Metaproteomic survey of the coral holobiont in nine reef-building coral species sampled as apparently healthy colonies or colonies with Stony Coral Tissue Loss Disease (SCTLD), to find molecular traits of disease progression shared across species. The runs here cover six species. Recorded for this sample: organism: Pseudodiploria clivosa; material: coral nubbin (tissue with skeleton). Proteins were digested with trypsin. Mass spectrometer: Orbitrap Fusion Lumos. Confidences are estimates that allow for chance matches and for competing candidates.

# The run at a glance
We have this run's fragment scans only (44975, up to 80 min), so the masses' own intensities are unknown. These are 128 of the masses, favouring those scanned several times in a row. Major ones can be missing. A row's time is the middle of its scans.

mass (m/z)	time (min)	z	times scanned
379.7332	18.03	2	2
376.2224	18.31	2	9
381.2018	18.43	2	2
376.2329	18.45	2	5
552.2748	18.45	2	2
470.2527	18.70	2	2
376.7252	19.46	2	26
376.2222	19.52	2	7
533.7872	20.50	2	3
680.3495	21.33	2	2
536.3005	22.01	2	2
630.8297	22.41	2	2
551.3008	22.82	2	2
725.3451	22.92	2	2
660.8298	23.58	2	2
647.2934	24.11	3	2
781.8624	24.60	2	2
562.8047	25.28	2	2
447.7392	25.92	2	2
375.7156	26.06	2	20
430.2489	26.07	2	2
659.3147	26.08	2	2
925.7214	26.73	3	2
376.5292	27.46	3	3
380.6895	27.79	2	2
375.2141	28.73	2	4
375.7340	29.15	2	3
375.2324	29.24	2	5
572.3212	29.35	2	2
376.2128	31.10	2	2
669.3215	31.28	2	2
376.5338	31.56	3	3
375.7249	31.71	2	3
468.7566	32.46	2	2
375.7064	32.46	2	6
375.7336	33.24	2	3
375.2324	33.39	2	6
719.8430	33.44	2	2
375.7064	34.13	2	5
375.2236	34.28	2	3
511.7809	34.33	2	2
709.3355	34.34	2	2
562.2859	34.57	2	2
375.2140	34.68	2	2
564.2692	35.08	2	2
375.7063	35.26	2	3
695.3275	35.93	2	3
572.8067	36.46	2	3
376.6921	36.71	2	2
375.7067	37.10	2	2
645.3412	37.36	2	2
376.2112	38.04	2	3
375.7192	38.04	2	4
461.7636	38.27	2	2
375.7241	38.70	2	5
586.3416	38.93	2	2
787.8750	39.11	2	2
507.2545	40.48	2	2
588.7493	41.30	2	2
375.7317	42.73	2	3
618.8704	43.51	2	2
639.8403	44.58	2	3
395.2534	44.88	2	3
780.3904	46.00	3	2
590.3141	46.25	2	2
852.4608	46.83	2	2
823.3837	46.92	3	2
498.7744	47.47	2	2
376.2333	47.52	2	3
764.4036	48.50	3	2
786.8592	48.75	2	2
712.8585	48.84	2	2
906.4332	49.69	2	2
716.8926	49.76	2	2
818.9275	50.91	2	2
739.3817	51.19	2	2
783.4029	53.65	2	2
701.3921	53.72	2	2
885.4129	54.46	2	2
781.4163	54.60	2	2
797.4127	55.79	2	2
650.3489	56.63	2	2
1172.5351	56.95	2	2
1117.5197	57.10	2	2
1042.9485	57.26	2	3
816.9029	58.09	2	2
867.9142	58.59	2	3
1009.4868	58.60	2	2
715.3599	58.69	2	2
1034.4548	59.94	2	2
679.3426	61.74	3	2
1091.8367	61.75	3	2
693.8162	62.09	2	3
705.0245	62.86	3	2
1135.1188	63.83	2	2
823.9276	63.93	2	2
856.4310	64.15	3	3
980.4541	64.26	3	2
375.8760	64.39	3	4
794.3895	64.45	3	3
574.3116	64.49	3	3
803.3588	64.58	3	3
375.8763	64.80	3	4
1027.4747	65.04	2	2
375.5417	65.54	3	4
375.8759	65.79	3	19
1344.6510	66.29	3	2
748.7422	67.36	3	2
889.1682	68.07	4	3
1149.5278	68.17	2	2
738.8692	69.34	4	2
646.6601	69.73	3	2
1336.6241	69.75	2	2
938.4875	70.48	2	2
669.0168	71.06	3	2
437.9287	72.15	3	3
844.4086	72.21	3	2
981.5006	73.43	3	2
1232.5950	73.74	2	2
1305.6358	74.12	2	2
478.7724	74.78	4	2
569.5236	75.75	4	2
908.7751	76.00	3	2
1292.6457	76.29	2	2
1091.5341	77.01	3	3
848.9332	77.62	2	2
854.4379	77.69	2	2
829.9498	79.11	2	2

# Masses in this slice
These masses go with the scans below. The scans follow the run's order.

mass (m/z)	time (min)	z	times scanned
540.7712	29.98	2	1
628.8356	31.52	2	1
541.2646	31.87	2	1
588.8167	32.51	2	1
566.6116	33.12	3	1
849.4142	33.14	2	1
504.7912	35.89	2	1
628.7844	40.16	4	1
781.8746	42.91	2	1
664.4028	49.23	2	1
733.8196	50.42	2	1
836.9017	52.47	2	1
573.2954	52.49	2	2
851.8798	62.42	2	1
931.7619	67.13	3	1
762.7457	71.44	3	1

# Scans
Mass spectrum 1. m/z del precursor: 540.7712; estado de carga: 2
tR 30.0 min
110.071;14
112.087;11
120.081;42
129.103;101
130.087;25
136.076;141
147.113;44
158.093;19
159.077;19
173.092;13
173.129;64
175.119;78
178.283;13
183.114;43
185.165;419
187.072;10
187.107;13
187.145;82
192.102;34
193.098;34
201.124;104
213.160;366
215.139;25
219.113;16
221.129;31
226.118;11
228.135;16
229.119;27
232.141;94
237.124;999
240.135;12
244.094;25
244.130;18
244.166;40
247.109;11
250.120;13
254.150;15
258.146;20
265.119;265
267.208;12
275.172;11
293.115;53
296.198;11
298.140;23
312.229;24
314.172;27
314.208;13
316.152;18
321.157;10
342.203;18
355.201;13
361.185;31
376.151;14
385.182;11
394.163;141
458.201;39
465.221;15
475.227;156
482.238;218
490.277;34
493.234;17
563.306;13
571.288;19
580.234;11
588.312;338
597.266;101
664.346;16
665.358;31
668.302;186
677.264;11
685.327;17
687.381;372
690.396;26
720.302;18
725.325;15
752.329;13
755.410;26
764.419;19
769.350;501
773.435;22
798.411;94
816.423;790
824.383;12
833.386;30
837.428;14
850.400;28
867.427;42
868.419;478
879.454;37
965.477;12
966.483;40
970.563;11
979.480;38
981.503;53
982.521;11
Ions assigned:
mz,ion
112.087,R-NH3 immonium
136.076,Y immonium
158.093,y1-NH3
159.077,internal-EG-CO
175.119,y1
185.165,internal-VL-CO
187.072,internal-EG
201.124,internal-EV-CO
213.160,internal-VL
228.135,internal-LN
229.119,internal-EV
232.141,y2
237.124,a2
244.094,internal-NE
247.109,b2-H2O
265.119,b2
293.115,internal-YE
342.203,internal-EVL
361.185,y3
376.151,b3-H2O
394.163,b3
458.201,y4-NH3
475.227,y4
493.234,b4
571.288,y5-NH3
588.312,y5
687.381,y6
798.411,y7-H2O
816.423,y7
979.480,y8
ID: TYEVLNEGR, 0.99

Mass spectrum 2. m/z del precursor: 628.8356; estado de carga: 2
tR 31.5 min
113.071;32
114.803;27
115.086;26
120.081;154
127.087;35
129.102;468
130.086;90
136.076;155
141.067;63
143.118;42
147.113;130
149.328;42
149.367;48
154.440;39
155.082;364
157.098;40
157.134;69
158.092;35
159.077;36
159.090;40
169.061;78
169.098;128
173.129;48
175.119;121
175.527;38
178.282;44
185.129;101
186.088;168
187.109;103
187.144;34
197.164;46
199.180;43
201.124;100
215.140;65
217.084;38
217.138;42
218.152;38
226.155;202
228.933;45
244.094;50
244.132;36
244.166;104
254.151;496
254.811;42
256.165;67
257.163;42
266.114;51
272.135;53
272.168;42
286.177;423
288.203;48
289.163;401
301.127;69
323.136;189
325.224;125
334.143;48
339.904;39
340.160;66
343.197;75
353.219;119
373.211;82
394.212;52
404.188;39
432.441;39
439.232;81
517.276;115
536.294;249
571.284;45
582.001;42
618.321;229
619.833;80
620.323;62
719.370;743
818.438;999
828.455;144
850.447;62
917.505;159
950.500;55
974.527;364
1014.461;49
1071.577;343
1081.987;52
Ions assigned:
mz,ion
127.087,internal-PG-CO
129.102,internal-GV-CO
155.082,internal-PG
157.098,internal-GV
158.092,a2
169.061,b2-NH3
173.129,internal-VT-CO
175.119,y1
186.088,b2
187.144,internal-TL-CO
201.124,internal-VT
215.140,internal-TL
254.151,internal-PGV
256.165,internal-GVV
266.114,b3-NH3
272.135,y2-NH3
289.163,y2
323.136,b4-NH3
340.160,b4
353.219,internal-PGVV
404.188,y3
439.232,b5
517.276,y4
536.294,y10++
618.321,y5
619.833,p-H2O++
620.323,p-NH3++
719.370,y6
818.438,y7
917.505,y8
950.500,b10-H2O
974.527,y9
1071.577,y10
ID: ANPGVVTTLDNR, 0.99

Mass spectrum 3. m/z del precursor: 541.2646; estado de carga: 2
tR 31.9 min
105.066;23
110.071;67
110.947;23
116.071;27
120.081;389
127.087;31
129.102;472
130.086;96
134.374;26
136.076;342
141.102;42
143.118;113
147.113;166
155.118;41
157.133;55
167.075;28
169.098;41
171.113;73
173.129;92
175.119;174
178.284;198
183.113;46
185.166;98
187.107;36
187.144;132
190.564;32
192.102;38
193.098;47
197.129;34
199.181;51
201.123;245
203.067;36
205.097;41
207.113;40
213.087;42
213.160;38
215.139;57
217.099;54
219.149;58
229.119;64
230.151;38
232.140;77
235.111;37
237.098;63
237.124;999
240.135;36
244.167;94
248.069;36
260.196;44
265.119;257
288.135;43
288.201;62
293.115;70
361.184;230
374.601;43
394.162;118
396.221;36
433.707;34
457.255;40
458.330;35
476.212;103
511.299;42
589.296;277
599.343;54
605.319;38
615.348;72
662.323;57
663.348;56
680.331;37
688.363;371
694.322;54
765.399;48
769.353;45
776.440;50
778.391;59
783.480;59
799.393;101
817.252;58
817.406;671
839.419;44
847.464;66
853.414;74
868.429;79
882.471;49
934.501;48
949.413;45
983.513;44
Against scan 1, this peptide measures about 0.99 Da heavier. Shared peaks include that scan's b2, b3, y1, y2 and y3. Moved by the same mass: that scan's y4 to 476.212, y5 to 589.296, y6 to 688.363, y7 to 817.406.
Ions assigned:
mz,ion
136.076,Y immonium
175.119,y1
185.166,internal-VL-CO
201.123,internal-EV-CO
213.160,internal-VL
229.119,internal-EV
232.140,y2
237.124,a2
265.119,b2
293.115,internal-YE
361.184,y3
394.162,b3
476.212,y4
589.296,y5
688.363,y6
799.393,y7-H2O
817.406,y7
ID: TYEVLN[Deamidated]EGR, 0.99

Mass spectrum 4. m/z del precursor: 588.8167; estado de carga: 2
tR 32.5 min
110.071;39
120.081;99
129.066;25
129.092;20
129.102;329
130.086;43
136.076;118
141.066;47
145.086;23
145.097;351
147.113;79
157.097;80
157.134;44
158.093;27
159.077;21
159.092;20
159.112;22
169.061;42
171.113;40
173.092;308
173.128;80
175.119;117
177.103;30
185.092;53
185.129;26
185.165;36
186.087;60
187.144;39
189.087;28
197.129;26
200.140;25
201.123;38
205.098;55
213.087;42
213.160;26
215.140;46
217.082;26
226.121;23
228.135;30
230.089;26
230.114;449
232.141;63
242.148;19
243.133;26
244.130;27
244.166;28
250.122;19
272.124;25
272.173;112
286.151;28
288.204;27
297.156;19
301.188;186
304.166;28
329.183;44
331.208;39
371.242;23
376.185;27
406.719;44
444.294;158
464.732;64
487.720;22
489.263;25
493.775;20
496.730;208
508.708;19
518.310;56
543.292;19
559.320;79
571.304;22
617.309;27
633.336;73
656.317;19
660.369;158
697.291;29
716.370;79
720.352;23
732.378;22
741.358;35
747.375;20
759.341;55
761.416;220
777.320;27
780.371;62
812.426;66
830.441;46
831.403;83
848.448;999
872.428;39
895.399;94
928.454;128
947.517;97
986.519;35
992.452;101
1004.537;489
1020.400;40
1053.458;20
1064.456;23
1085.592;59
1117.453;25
Ions assigned:
mz,ion
129.066,internal-AG
129.102,internal-GV-CO
145.097,a2
157.097,internal-GV
158.093,y1-NH3
173.092,b2
175.119,y1
185.165,internal-LV-CO
189.087,internal-ST
213.160,internal-LV
217.082,internal-TN[Deamidated]
228.135,internal-AGV
230.114,b3
232.141,y2
244.130,internal-GVS
301.188,a4
329.183,b4
331.208,y3
444.294,y4
559.320,y5
660.369,y6
761.416,y7
830.441,y8-H2O
848.448,y8
947.517,y9
986.519,y10-H2O
1004.537,y10
ID: TAGVSTTN[Deamidated]LVGR, 0.99

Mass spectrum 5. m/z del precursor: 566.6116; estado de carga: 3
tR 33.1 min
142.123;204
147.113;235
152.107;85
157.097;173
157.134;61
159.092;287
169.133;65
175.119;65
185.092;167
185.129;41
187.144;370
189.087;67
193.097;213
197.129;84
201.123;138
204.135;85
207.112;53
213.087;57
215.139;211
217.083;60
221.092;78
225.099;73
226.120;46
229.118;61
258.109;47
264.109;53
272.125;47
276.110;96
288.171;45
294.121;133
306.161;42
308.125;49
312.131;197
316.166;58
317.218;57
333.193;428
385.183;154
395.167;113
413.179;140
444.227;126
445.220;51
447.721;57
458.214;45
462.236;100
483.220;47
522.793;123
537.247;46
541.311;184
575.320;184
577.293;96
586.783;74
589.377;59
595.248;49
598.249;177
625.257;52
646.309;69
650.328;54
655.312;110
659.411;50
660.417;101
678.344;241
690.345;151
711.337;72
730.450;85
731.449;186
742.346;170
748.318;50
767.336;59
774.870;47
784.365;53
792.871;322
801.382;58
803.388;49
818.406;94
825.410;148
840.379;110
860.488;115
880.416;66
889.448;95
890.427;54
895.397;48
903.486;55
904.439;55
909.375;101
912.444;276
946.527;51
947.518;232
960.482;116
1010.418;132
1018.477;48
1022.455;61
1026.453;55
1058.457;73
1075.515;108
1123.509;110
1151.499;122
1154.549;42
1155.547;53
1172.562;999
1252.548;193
Ions assigned:
mz,ion
147.113,y1
159.092,W immonium
185.092,internal-PN[Deamidated]-CO
187.144,a2
189.087,internal-TS
197.129,b2-H2O
201.123,internal-DI-CO
213.087,internal-PN[Deamidated]
215.139,b2
225.099,internal-SH
229.118,internal-DI
258.109,internal-N[Deamidated]AA
294.121,internal-SSH-H2O
312.131,internal-SSH
316.166,y2-NH3
333.193,y2
413.179,internal-TSSH
444.227,y3-H2O
462.236,y3
483.220,internal-PN[Deamidated]AAQ
575.320,y4
586.783,y10++
598.249,internal-PN[Deamidated]AAQD
646.309,y11-H2O++
655.312,y11++
690.345,y5
742.346,y13++
792.871,y14++
801.382,y6-NH3
818.406,y6
880.416,b9
889.448,y7
960.482,y8
1075.515,y9
1123.509,b11
1154.549,y10-H2O
1155.547,y10-H2O isotope
1172.562,y10
ID: LTSSHPN[Deamidated]AAQDIEWK, 0.98

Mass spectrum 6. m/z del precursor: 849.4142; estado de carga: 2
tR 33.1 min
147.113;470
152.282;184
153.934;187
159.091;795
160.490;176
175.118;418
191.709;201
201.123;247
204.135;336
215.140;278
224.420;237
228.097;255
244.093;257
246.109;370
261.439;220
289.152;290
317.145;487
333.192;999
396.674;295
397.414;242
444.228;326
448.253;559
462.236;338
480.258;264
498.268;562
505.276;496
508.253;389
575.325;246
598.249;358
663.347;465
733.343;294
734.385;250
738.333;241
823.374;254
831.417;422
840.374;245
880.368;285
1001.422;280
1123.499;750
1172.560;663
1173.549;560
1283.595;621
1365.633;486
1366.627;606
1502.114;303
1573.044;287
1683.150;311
The same neutral mass as scan 5, at another charge and at about the same time. Shared peaks include scan 5's b2, b11, y1, y2, y3, y4 and y10.
Ions assigned:
mz,ion
147.113,y1
159.091,W immonium
215.140,b2
333.192,y2
396.674,b8-NH3++
444.228,y3-H2O
462.236,y3
508.253,b5-H2O
575.325,y4
598.249,internal-PN[Deamidated]AAQD
733.343,y13-H2O++
738.333,b7
1123.499,b11
1172.560,y10
1365.633,b13
1366.627,b13 isotope
ID: LTSSHPN[Deamidated]AAQDIEWK, 0.90

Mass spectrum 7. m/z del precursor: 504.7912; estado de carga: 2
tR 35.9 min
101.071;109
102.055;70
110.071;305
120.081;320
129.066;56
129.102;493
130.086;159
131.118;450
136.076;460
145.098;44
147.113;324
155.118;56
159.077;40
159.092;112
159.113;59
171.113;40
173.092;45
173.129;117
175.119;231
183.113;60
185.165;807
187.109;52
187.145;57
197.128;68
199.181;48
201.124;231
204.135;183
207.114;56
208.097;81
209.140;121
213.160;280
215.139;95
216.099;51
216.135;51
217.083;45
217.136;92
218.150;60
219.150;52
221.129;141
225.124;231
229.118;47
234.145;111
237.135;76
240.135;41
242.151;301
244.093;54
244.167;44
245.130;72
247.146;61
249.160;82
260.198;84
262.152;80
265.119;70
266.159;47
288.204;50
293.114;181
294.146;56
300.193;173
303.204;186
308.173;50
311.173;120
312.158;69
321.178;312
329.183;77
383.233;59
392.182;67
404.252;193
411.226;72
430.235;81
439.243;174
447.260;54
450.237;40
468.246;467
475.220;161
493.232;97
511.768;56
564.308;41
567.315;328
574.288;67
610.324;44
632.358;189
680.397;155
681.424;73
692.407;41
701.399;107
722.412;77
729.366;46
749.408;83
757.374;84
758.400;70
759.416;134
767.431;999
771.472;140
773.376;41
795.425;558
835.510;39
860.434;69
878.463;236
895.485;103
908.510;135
Ions assigned:
mz,ion
102.055,E immonium
129.102,y1-H2O
130.086,y1-NH3
136.076,Y immonium
147.113,y1
185.165,a2
187.109,y2-NH3
204.135,y2
213.160,b2
300.193,internal-VTV
303.204,y3
308.173,y6-NH3++
392.182,internal-YEV
404.252,y4
493.232,internal-YEVT
632.358,y6
795.425,y7
908.510,y8
ID: VLYEVTVGK with an M+1 precursor, 0.90

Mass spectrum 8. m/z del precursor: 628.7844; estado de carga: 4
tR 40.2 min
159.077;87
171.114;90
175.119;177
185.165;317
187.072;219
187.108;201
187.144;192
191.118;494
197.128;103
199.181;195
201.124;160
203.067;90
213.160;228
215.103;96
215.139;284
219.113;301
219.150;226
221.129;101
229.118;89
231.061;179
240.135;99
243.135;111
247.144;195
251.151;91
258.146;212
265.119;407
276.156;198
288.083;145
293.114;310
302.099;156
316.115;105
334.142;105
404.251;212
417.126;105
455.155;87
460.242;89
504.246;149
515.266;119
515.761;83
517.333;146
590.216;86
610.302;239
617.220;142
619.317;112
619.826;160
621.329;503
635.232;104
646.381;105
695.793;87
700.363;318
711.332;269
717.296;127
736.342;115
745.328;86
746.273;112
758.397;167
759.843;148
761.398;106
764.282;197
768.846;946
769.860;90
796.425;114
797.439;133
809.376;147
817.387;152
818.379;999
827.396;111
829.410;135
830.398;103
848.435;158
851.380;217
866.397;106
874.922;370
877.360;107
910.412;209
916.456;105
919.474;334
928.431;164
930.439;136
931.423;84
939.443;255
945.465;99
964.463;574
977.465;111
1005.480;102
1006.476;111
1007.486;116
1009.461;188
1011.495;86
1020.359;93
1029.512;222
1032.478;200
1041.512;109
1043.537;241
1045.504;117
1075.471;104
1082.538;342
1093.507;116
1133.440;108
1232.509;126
Ions assigned:
mz,ion
191.118,a2
219.113,b2
258.146,y2-H2O
276.156,y2
288.083,internal-DDG
302.099,internal-ADD
316.115,internal-GEE
334.142,b3
404.251,y3
417.126,internal-DDGE
455.155,internal-N[Deamidated]SN[Deamidated]H
460.242,y8++
517.333,y4
610.302,y10++
617.220,b6-H2O
635.232,b6
646.381,y5
711.332,y12++
759.843,y13-H2O++
761.398,y6
764.282,b7
768.846,y13++
809.376,y14-H2O++
818.379,y14++
848.435,y7
874.922,y15++
877.360,b8
919.474,y8
930.439,y16-H2O++
939.443,y16++
1032.478,y18++
1082.538,y9
ID: FADDGEELVN[Deamidated]SN[Deamidated]HYASDEIKEK, 0.99

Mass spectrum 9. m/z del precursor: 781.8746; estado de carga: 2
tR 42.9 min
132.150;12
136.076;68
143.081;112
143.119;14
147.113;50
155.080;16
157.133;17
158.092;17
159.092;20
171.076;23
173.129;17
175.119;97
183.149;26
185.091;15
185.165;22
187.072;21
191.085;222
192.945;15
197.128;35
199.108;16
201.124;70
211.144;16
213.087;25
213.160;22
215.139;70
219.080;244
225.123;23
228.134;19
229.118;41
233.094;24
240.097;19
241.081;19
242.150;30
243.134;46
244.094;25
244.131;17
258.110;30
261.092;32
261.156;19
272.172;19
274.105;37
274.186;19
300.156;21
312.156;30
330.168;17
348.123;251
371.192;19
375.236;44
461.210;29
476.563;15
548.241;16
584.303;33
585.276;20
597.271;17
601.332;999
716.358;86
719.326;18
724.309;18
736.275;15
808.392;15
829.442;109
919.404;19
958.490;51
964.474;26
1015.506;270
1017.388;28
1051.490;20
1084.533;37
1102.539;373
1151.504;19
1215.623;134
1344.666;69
Ions assigned:
mz,ion
158.092,y1-NH3
173.129,internal-LS-CO
175.119,y1
185.091,internal-DP-CO
187.072,internal-GE
191.085,a2
201.124,internal-LS
213.087,internal-DP
215.139,internal-EL-CO
219.080,b2
225.123,internal-EL-H2O
229.118,internal-ID
233.094,internal-ME-CO
243.134,internal-EL
261.092,internal-ME
274.105,internal-SGE
274.186,y2
300.156,internal-GEI
312.156,internal-ELS-H2O
330.168,internal-ELS
348.123,b3
375.236,y3
461.210,b4
548.241,b5
584.303,y5-NH3
601.332,y5
716.358,y6
829.442,y7
958.490,y8
1015.506,y9
1084.533,y10-H2O
1102.539,y10
1215.623,y11
1344.666,y12
ID: SMELSGEIDPETVR, 0.99

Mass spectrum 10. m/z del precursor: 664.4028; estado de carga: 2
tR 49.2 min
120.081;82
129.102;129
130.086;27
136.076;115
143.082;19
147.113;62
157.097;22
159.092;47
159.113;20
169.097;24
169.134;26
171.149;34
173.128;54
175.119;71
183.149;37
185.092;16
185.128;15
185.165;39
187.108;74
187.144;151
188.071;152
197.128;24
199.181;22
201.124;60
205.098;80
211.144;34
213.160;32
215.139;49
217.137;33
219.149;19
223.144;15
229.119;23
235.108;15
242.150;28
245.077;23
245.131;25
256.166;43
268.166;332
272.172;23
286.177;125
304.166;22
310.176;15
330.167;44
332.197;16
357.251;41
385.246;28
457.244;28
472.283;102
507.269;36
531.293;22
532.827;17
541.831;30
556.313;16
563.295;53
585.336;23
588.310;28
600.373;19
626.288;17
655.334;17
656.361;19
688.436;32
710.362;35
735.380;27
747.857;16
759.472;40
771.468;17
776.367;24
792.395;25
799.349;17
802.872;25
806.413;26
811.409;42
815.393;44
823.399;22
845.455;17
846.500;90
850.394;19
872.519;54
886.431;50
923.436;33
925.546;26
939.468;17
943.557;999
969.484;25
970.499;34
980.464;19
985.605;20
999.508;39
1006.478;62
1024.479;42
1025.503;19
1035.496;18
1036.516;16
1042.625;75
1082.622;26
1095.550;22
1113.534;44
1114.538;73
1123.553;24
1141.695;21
Ions assigned:
mz,ion
157.097,internal-PS-CO
159.113,a2
169.097,b2-H2O
169.134,internal-VP-CO
173.128,internal-SL-CO
175.119,y1
185.092,internal-PS
187.108,b2
197.128,internal-VP
201.124,internal-SL
268.166,b3-H2O
286.177,b3
357.251,a4
385.246,b4
472.283,y9++
688.436,y6
759.472,y7
846.500,y8
925.546,y9-H2O
943.557,y9
1042.625,y10
1141.695,y11
ID: VSVVPSASSLIIR, 0.99

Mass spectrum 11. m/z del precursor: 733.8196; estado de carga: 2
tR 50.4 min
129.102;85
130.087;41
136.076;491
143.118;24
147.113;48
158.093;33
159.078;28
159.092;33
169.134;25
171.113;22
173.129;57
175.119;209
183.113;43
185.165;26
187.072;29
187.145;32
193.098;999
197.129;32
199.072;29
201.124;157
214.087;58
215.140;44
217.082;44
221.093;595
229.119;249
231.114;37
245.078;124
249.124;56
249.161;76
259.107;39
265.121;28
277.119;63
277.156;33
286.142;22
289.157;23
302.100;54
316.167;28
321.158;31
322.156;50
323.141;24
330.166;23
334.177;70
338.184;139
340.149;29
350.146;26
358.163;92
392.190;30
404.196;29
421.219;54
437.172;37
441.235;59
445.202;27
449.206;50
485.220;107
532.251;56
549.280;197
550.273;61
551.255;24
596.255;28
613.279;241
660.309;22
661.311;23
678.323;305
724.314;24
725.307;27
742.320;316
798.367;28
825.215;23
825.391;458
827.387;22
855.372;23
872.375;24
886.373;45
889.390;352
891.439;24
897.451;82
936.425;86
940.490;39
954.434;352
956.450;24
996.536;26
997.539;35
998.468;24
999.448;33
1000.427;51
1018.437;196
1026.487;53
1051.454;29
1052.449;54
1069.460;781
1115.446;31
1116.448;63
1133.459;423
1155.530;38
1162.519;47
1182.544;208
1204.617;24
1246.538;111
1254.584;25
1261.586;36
Ions assigned:
mz,ion
136.076,Y immonium
158.093,y1-NH3
175.119,y1
193.098,a2
201.124,internal-LN[Deamidated]-CO
217.082,internal-N[Deamidated]E-CO
221.093,b2
229.119,internal-LN[Deamidated]
245.078,internal-N[Deamidated]E
249.124,internal-EF-CO
249.161,internal-YL-CO
259.107,internal-EF-H2O
277.119,internal-EF
277.156,internal-YL
316.167,b3-H2O
321.158,y2-NH3
334.177,b3
338.184,y2
340.149,internal-LN[Deamidated]E-H2O
358.163,internal-LN[Deamidated]E
421.219,y3-CH4SO
445.202,y6++
449.206,b4
485.220,y3
549.280,y4-CH4SO
596.255,y4-NH3
613.279,y4
678.323,y5-CH4SO
724.314,y5-H2O
742.320,y5
825.391,y6-CH4SO
889.390,y6
954.434,y7-CH4SO
1000.427,y7-H2O
1018.437,y7
1069.460,y8-CH4SO
1115.446,y8-H2O
1133.459,y8
1182.544,y9-CH4SO
1246.538,y9
ID: GYLN[Deamidated]EFEQM[Oxidation]YR, 0.99

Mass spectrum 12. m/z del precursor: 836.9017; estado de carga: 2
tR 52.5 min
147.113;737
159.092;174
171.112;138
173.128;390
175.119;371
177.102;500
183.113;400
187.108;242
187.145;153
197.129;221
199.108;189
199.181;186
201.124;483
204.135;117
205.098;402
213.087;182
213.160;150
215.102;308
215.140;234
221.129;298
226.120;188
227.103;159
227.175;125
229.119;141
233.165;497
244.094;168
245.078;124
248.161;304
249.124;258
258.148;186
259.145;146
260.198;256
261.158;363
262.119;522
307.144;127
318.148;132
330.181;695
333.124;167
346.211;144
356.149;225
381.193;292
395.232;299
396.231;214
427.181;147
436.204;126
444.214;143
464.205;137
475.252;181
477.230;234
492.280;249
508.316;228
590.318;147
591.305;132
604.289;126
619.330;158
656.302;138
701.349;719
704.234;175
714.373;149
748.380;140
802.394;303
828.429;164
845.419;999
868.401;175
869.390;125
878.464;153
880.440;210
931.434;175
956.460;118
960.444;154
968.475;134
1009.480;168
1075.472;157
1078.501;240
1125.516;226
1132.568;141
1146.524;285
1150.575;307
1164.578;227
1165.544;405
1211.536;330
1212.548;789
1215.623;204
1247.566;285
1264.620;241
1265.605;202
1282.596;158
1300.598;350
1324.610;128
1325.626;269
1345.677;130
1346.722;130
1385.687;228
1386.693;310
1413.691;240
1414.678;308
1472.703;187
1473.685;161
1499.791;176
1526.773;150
Ions assigned:
mz,ion
147.113,y1
173.128,a2
183.113,b2-H2O
201.124,b2
248.161,y2
330.181,b3-H2O
395.232,y3
508.316,y4
748.380,y6-H2O
1125.516,y9
1212.548,y10
1325.626,y11
1472.703,y12
ID: VTFLSDEDQ[Deamidated]ELFTK, 0.35 or something unlisted, 0.65

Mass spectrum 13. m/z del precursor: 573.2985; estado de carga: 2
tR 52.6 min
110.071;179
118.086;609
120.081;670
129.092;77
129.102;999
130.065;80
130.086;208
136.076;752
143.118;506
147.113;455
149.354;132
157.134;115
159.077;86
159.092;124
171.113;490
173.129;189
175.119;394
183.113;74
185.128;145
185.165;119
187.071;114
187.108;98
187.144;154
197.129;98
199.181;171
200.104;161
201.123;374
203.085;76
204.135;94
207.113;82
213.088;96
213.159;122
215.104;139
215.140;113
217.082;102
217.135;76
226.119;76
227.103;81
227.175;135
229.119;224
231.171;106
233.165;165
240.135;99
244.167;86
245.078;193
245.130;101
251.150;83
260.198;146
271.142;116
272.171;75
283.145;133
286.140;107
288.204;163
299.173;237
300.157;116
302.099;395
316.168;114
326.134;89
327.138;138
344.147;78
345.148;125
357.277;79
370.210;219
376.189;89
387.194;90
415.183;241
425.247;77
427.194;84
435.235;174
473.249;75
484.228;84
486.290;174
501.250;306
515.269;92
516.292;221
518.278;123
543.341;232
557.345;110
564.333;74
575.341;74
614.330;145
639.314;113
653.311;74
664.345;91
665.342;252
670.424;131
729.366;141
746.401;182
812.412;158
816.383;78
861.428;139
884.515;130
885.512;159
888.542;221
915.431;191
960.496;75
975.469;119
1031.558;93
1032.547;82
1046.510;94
Ions assigned:
mz,ion
118.086,y1
143.118,a2
171.113,b2
213.159,y2-H2O
231.171,y2
299.173,b3
370.210,b4
484.228,b5-NH3
501.250,b5
614.330,b6
729.366,b7
915.431,b9
975.469,y9
1046.510,y10
ID: VAQAMIDEGLV, 0.99

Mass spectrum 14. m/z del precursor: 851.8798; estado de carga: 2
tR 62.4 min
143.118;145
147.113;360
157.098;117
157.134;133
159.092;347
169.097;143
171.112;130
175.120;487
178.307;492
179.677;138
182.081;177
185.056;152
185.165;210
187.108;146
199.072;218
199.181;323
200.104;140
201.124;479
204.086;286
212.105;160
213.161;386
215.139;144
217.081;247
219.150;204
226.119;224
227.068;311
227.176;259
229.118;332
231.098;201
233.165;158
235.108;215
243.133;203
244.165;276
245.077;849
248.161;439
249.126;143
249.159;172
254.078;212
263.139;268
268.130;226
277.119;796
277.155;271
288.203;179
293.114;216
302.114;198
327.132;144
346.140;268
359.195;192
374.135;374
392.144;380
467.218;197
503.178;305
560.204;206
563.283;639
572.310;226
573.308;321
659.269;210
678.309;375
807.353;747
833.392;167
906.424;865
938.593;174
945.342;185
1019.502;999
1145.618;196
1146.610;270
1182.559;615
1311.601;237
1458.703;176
Ions assigned:
mz,ion
147.113,y1
159.092,W immonium
185.165,internal-LV-CO
201.124,internal-VE-CO
213.161,internal-LV
217.081,a2
227.068,b2-H2O
229.118,internal-VE
231.098,internal-ET
245.077,b2
248.161,y2
249.126,internal-FE-CO
249.159,internal-YL-CO
277.119,internal-FE
277.155,internal-YL
293.114,internal-EY
302.114,internal-DW
359.195,y3-H2O
374.135,b3-H2O
392.144,b3
503.178,b4-H2O
563.283,y4
678.309,y5
807.353,y6
906.424,y7
1019.502,y8
1182.559,y9
1311.601,y10
ID: EDFEYLVEDWETK, 0.99

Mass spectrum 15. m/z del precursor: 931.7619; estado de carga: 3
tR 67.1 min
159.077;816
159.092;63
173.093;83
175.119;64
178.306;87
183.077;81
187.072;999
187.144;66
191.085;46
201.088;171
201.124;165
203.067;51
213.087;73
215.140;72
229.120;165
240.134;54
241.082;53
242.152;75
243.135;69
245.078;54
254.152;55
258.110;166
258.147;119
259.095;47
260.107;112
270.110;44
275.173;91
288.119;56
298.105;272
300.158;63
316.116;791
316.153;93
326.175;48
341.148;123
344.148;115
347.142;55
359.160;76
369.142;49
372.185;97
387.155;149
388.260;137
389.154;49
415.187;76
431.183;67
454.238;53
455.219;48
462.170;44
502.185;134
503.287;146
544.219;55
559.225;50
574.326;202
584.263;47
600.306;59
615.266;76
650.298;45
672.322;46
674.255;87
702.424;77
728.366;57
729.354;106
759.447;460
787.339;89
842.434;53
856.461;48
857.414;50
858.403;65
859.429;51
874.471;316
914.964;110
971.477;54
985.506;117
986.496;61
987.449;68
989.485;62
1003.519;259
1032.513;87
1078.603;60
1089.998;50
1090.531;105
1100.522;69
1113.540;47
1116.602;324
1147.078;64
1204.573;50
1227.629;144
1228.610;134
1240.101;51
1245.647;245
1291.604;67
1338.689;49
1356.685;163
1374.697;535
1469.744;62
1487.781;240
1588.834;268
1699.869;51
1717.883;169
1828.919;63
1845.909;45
Ions assigned:
mz,ion
159.077,a2
173.093,internal-AE-CO
183.077,internal-AE-H2O
187.072,b2
201.088,internal-AE
201.124,internal-DL-CO
203.067,internal-DS
215.140,internal-TI
229.120,internal-DL
241.082,internal-EE-H2O
242.152,internal-LQ
243.135,internal-IE
245.078,internal-ED
258.110,internal-QE
258.147,y2-NH3
259.095,internal-EE
260.107,internal-MQ
275.173,y2
288.119,a3
298.105,b3-H2O
300.158,internal-ADL
316.116,b3
316.153,internal-LDS
344.148,internal-DLD
347.142,internal-SMQ
359.160,a4
369.142,b4-H2O
387.155,b4
388.260,y3
389.154,internal-MQE
415.187,internal-ADLD
431.183,internal-DLDS
462.170,internal-DSMQ
502.185,b5
503.287,y4
574.326,y5
615.266,b6
702.424,y6
759.447,y7
856.461,y8-H2O
859.429,y15++
874.471,y8
914.964,y16-NH3++
985.506,y9-H2O
986.496,y9-NH3
1003.519,y9
1032.513,y18++
1089.998,y19++
1116.602,y10
1227.629,y11-H2O
1228.610,y11-NH3
1245.647,y11
1356.685,y12-H2O
1374.697,y12
1469.744,y13-H2O
1487.781,y13
1588.834,y14
1699.869,y15-H2O
1717.883,y15
1828.919,y16-NH3
1845.909,y16
ID: N[Deamidated]AEADLDSMQETIEELEDGKADLQK, 0.98

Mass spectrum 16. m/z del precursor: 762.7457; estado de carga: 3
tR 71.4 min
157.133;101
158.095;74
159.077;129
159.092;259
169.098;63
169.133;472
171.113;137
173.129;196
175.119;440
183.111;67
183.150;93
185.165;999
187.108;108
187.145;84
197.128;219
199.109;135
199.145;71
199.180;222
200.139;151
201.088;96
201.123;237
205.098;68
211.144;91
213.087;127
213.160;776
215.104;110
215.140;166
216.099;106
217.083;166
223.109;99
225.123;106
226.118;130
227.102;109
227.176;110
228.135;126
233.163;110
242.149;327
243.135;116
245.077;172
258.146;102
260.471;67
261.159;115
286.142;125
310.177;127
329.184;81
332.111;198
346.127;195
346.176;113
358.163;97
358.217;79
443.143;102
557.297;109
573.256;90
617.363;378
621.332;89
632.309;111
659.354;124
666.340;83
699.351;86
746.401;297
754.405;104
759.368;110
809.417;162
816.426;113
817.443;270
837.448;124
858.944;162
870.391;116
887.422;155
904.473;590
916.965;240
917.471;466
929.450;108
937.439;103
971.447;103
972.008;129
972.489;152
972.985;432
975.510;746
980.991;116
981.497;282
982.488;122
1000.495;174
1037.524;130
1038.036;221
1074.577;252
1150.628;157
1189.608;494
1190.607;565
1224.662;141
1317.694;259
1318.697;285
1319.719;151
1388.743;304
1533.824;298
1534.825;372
Ions assigned:
mz,ion
158.095,y1-NH3
175.119,y1
185.165,a2
213.160,b2
258.146,internal-VAS
286.142,internal-DVA
329.184,internal-IQS
332.111,internal-SDE
358.163,internal-DEL
617.363,y5
659.354,y12++
746.401,y6
817.443,y7
904.473,y8
916.965,y17++
917.471,y17++ isotope
972.489,y18-NH3++
975.510,y9
980.991,y18++
1037.524,y19++
1074.577,y10
1189.608,y11
1190.607,y11 isotope
1317.694,y12
1318.697,y12 isotope
1388.743,y13
ID: VLIQSDELAKDVASAESLLER, 0.99

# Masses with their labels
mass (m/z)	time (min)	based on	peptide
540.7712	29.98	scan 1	TYEVLNEGR
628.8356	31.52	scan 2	ANPGVVTTLDNR
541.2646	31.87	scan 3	TYEVLN[Deamidated]EGR
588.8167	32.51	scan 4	TAGVSTTN[Deamidated]LVGR
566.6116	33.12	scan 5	LTSSHPN[Deamidated]AAQDIEWK
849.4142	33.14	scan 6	LTSSHPN[Deamidated]AAQDIEWK
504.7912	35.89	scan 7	VLYEVTVGK with an M+1 precursor
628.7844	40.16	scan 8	FADDGEELVN[Deamidated]SN[Deamidated]HYASDEIKEK
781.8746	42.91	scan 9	SMELSGEIDPETVR
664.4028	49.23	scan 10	VSVVPSASSLIIR
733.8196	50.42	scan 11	GYLN[Deamidated]EFEQM[Oxidation]YR
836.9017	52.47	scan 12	VTFLSDEDQ[Deamidated]ELFTK (only a guess)
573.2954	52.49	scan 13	VAQAMIDEGLV
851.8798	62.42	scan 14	EDFEYLVEDWETK
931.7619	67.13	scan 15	N[Deamidated]AEADLDSMQETIEELEDGKADLQK
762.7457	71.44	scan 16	VLIQSDELAKDVASAESLLER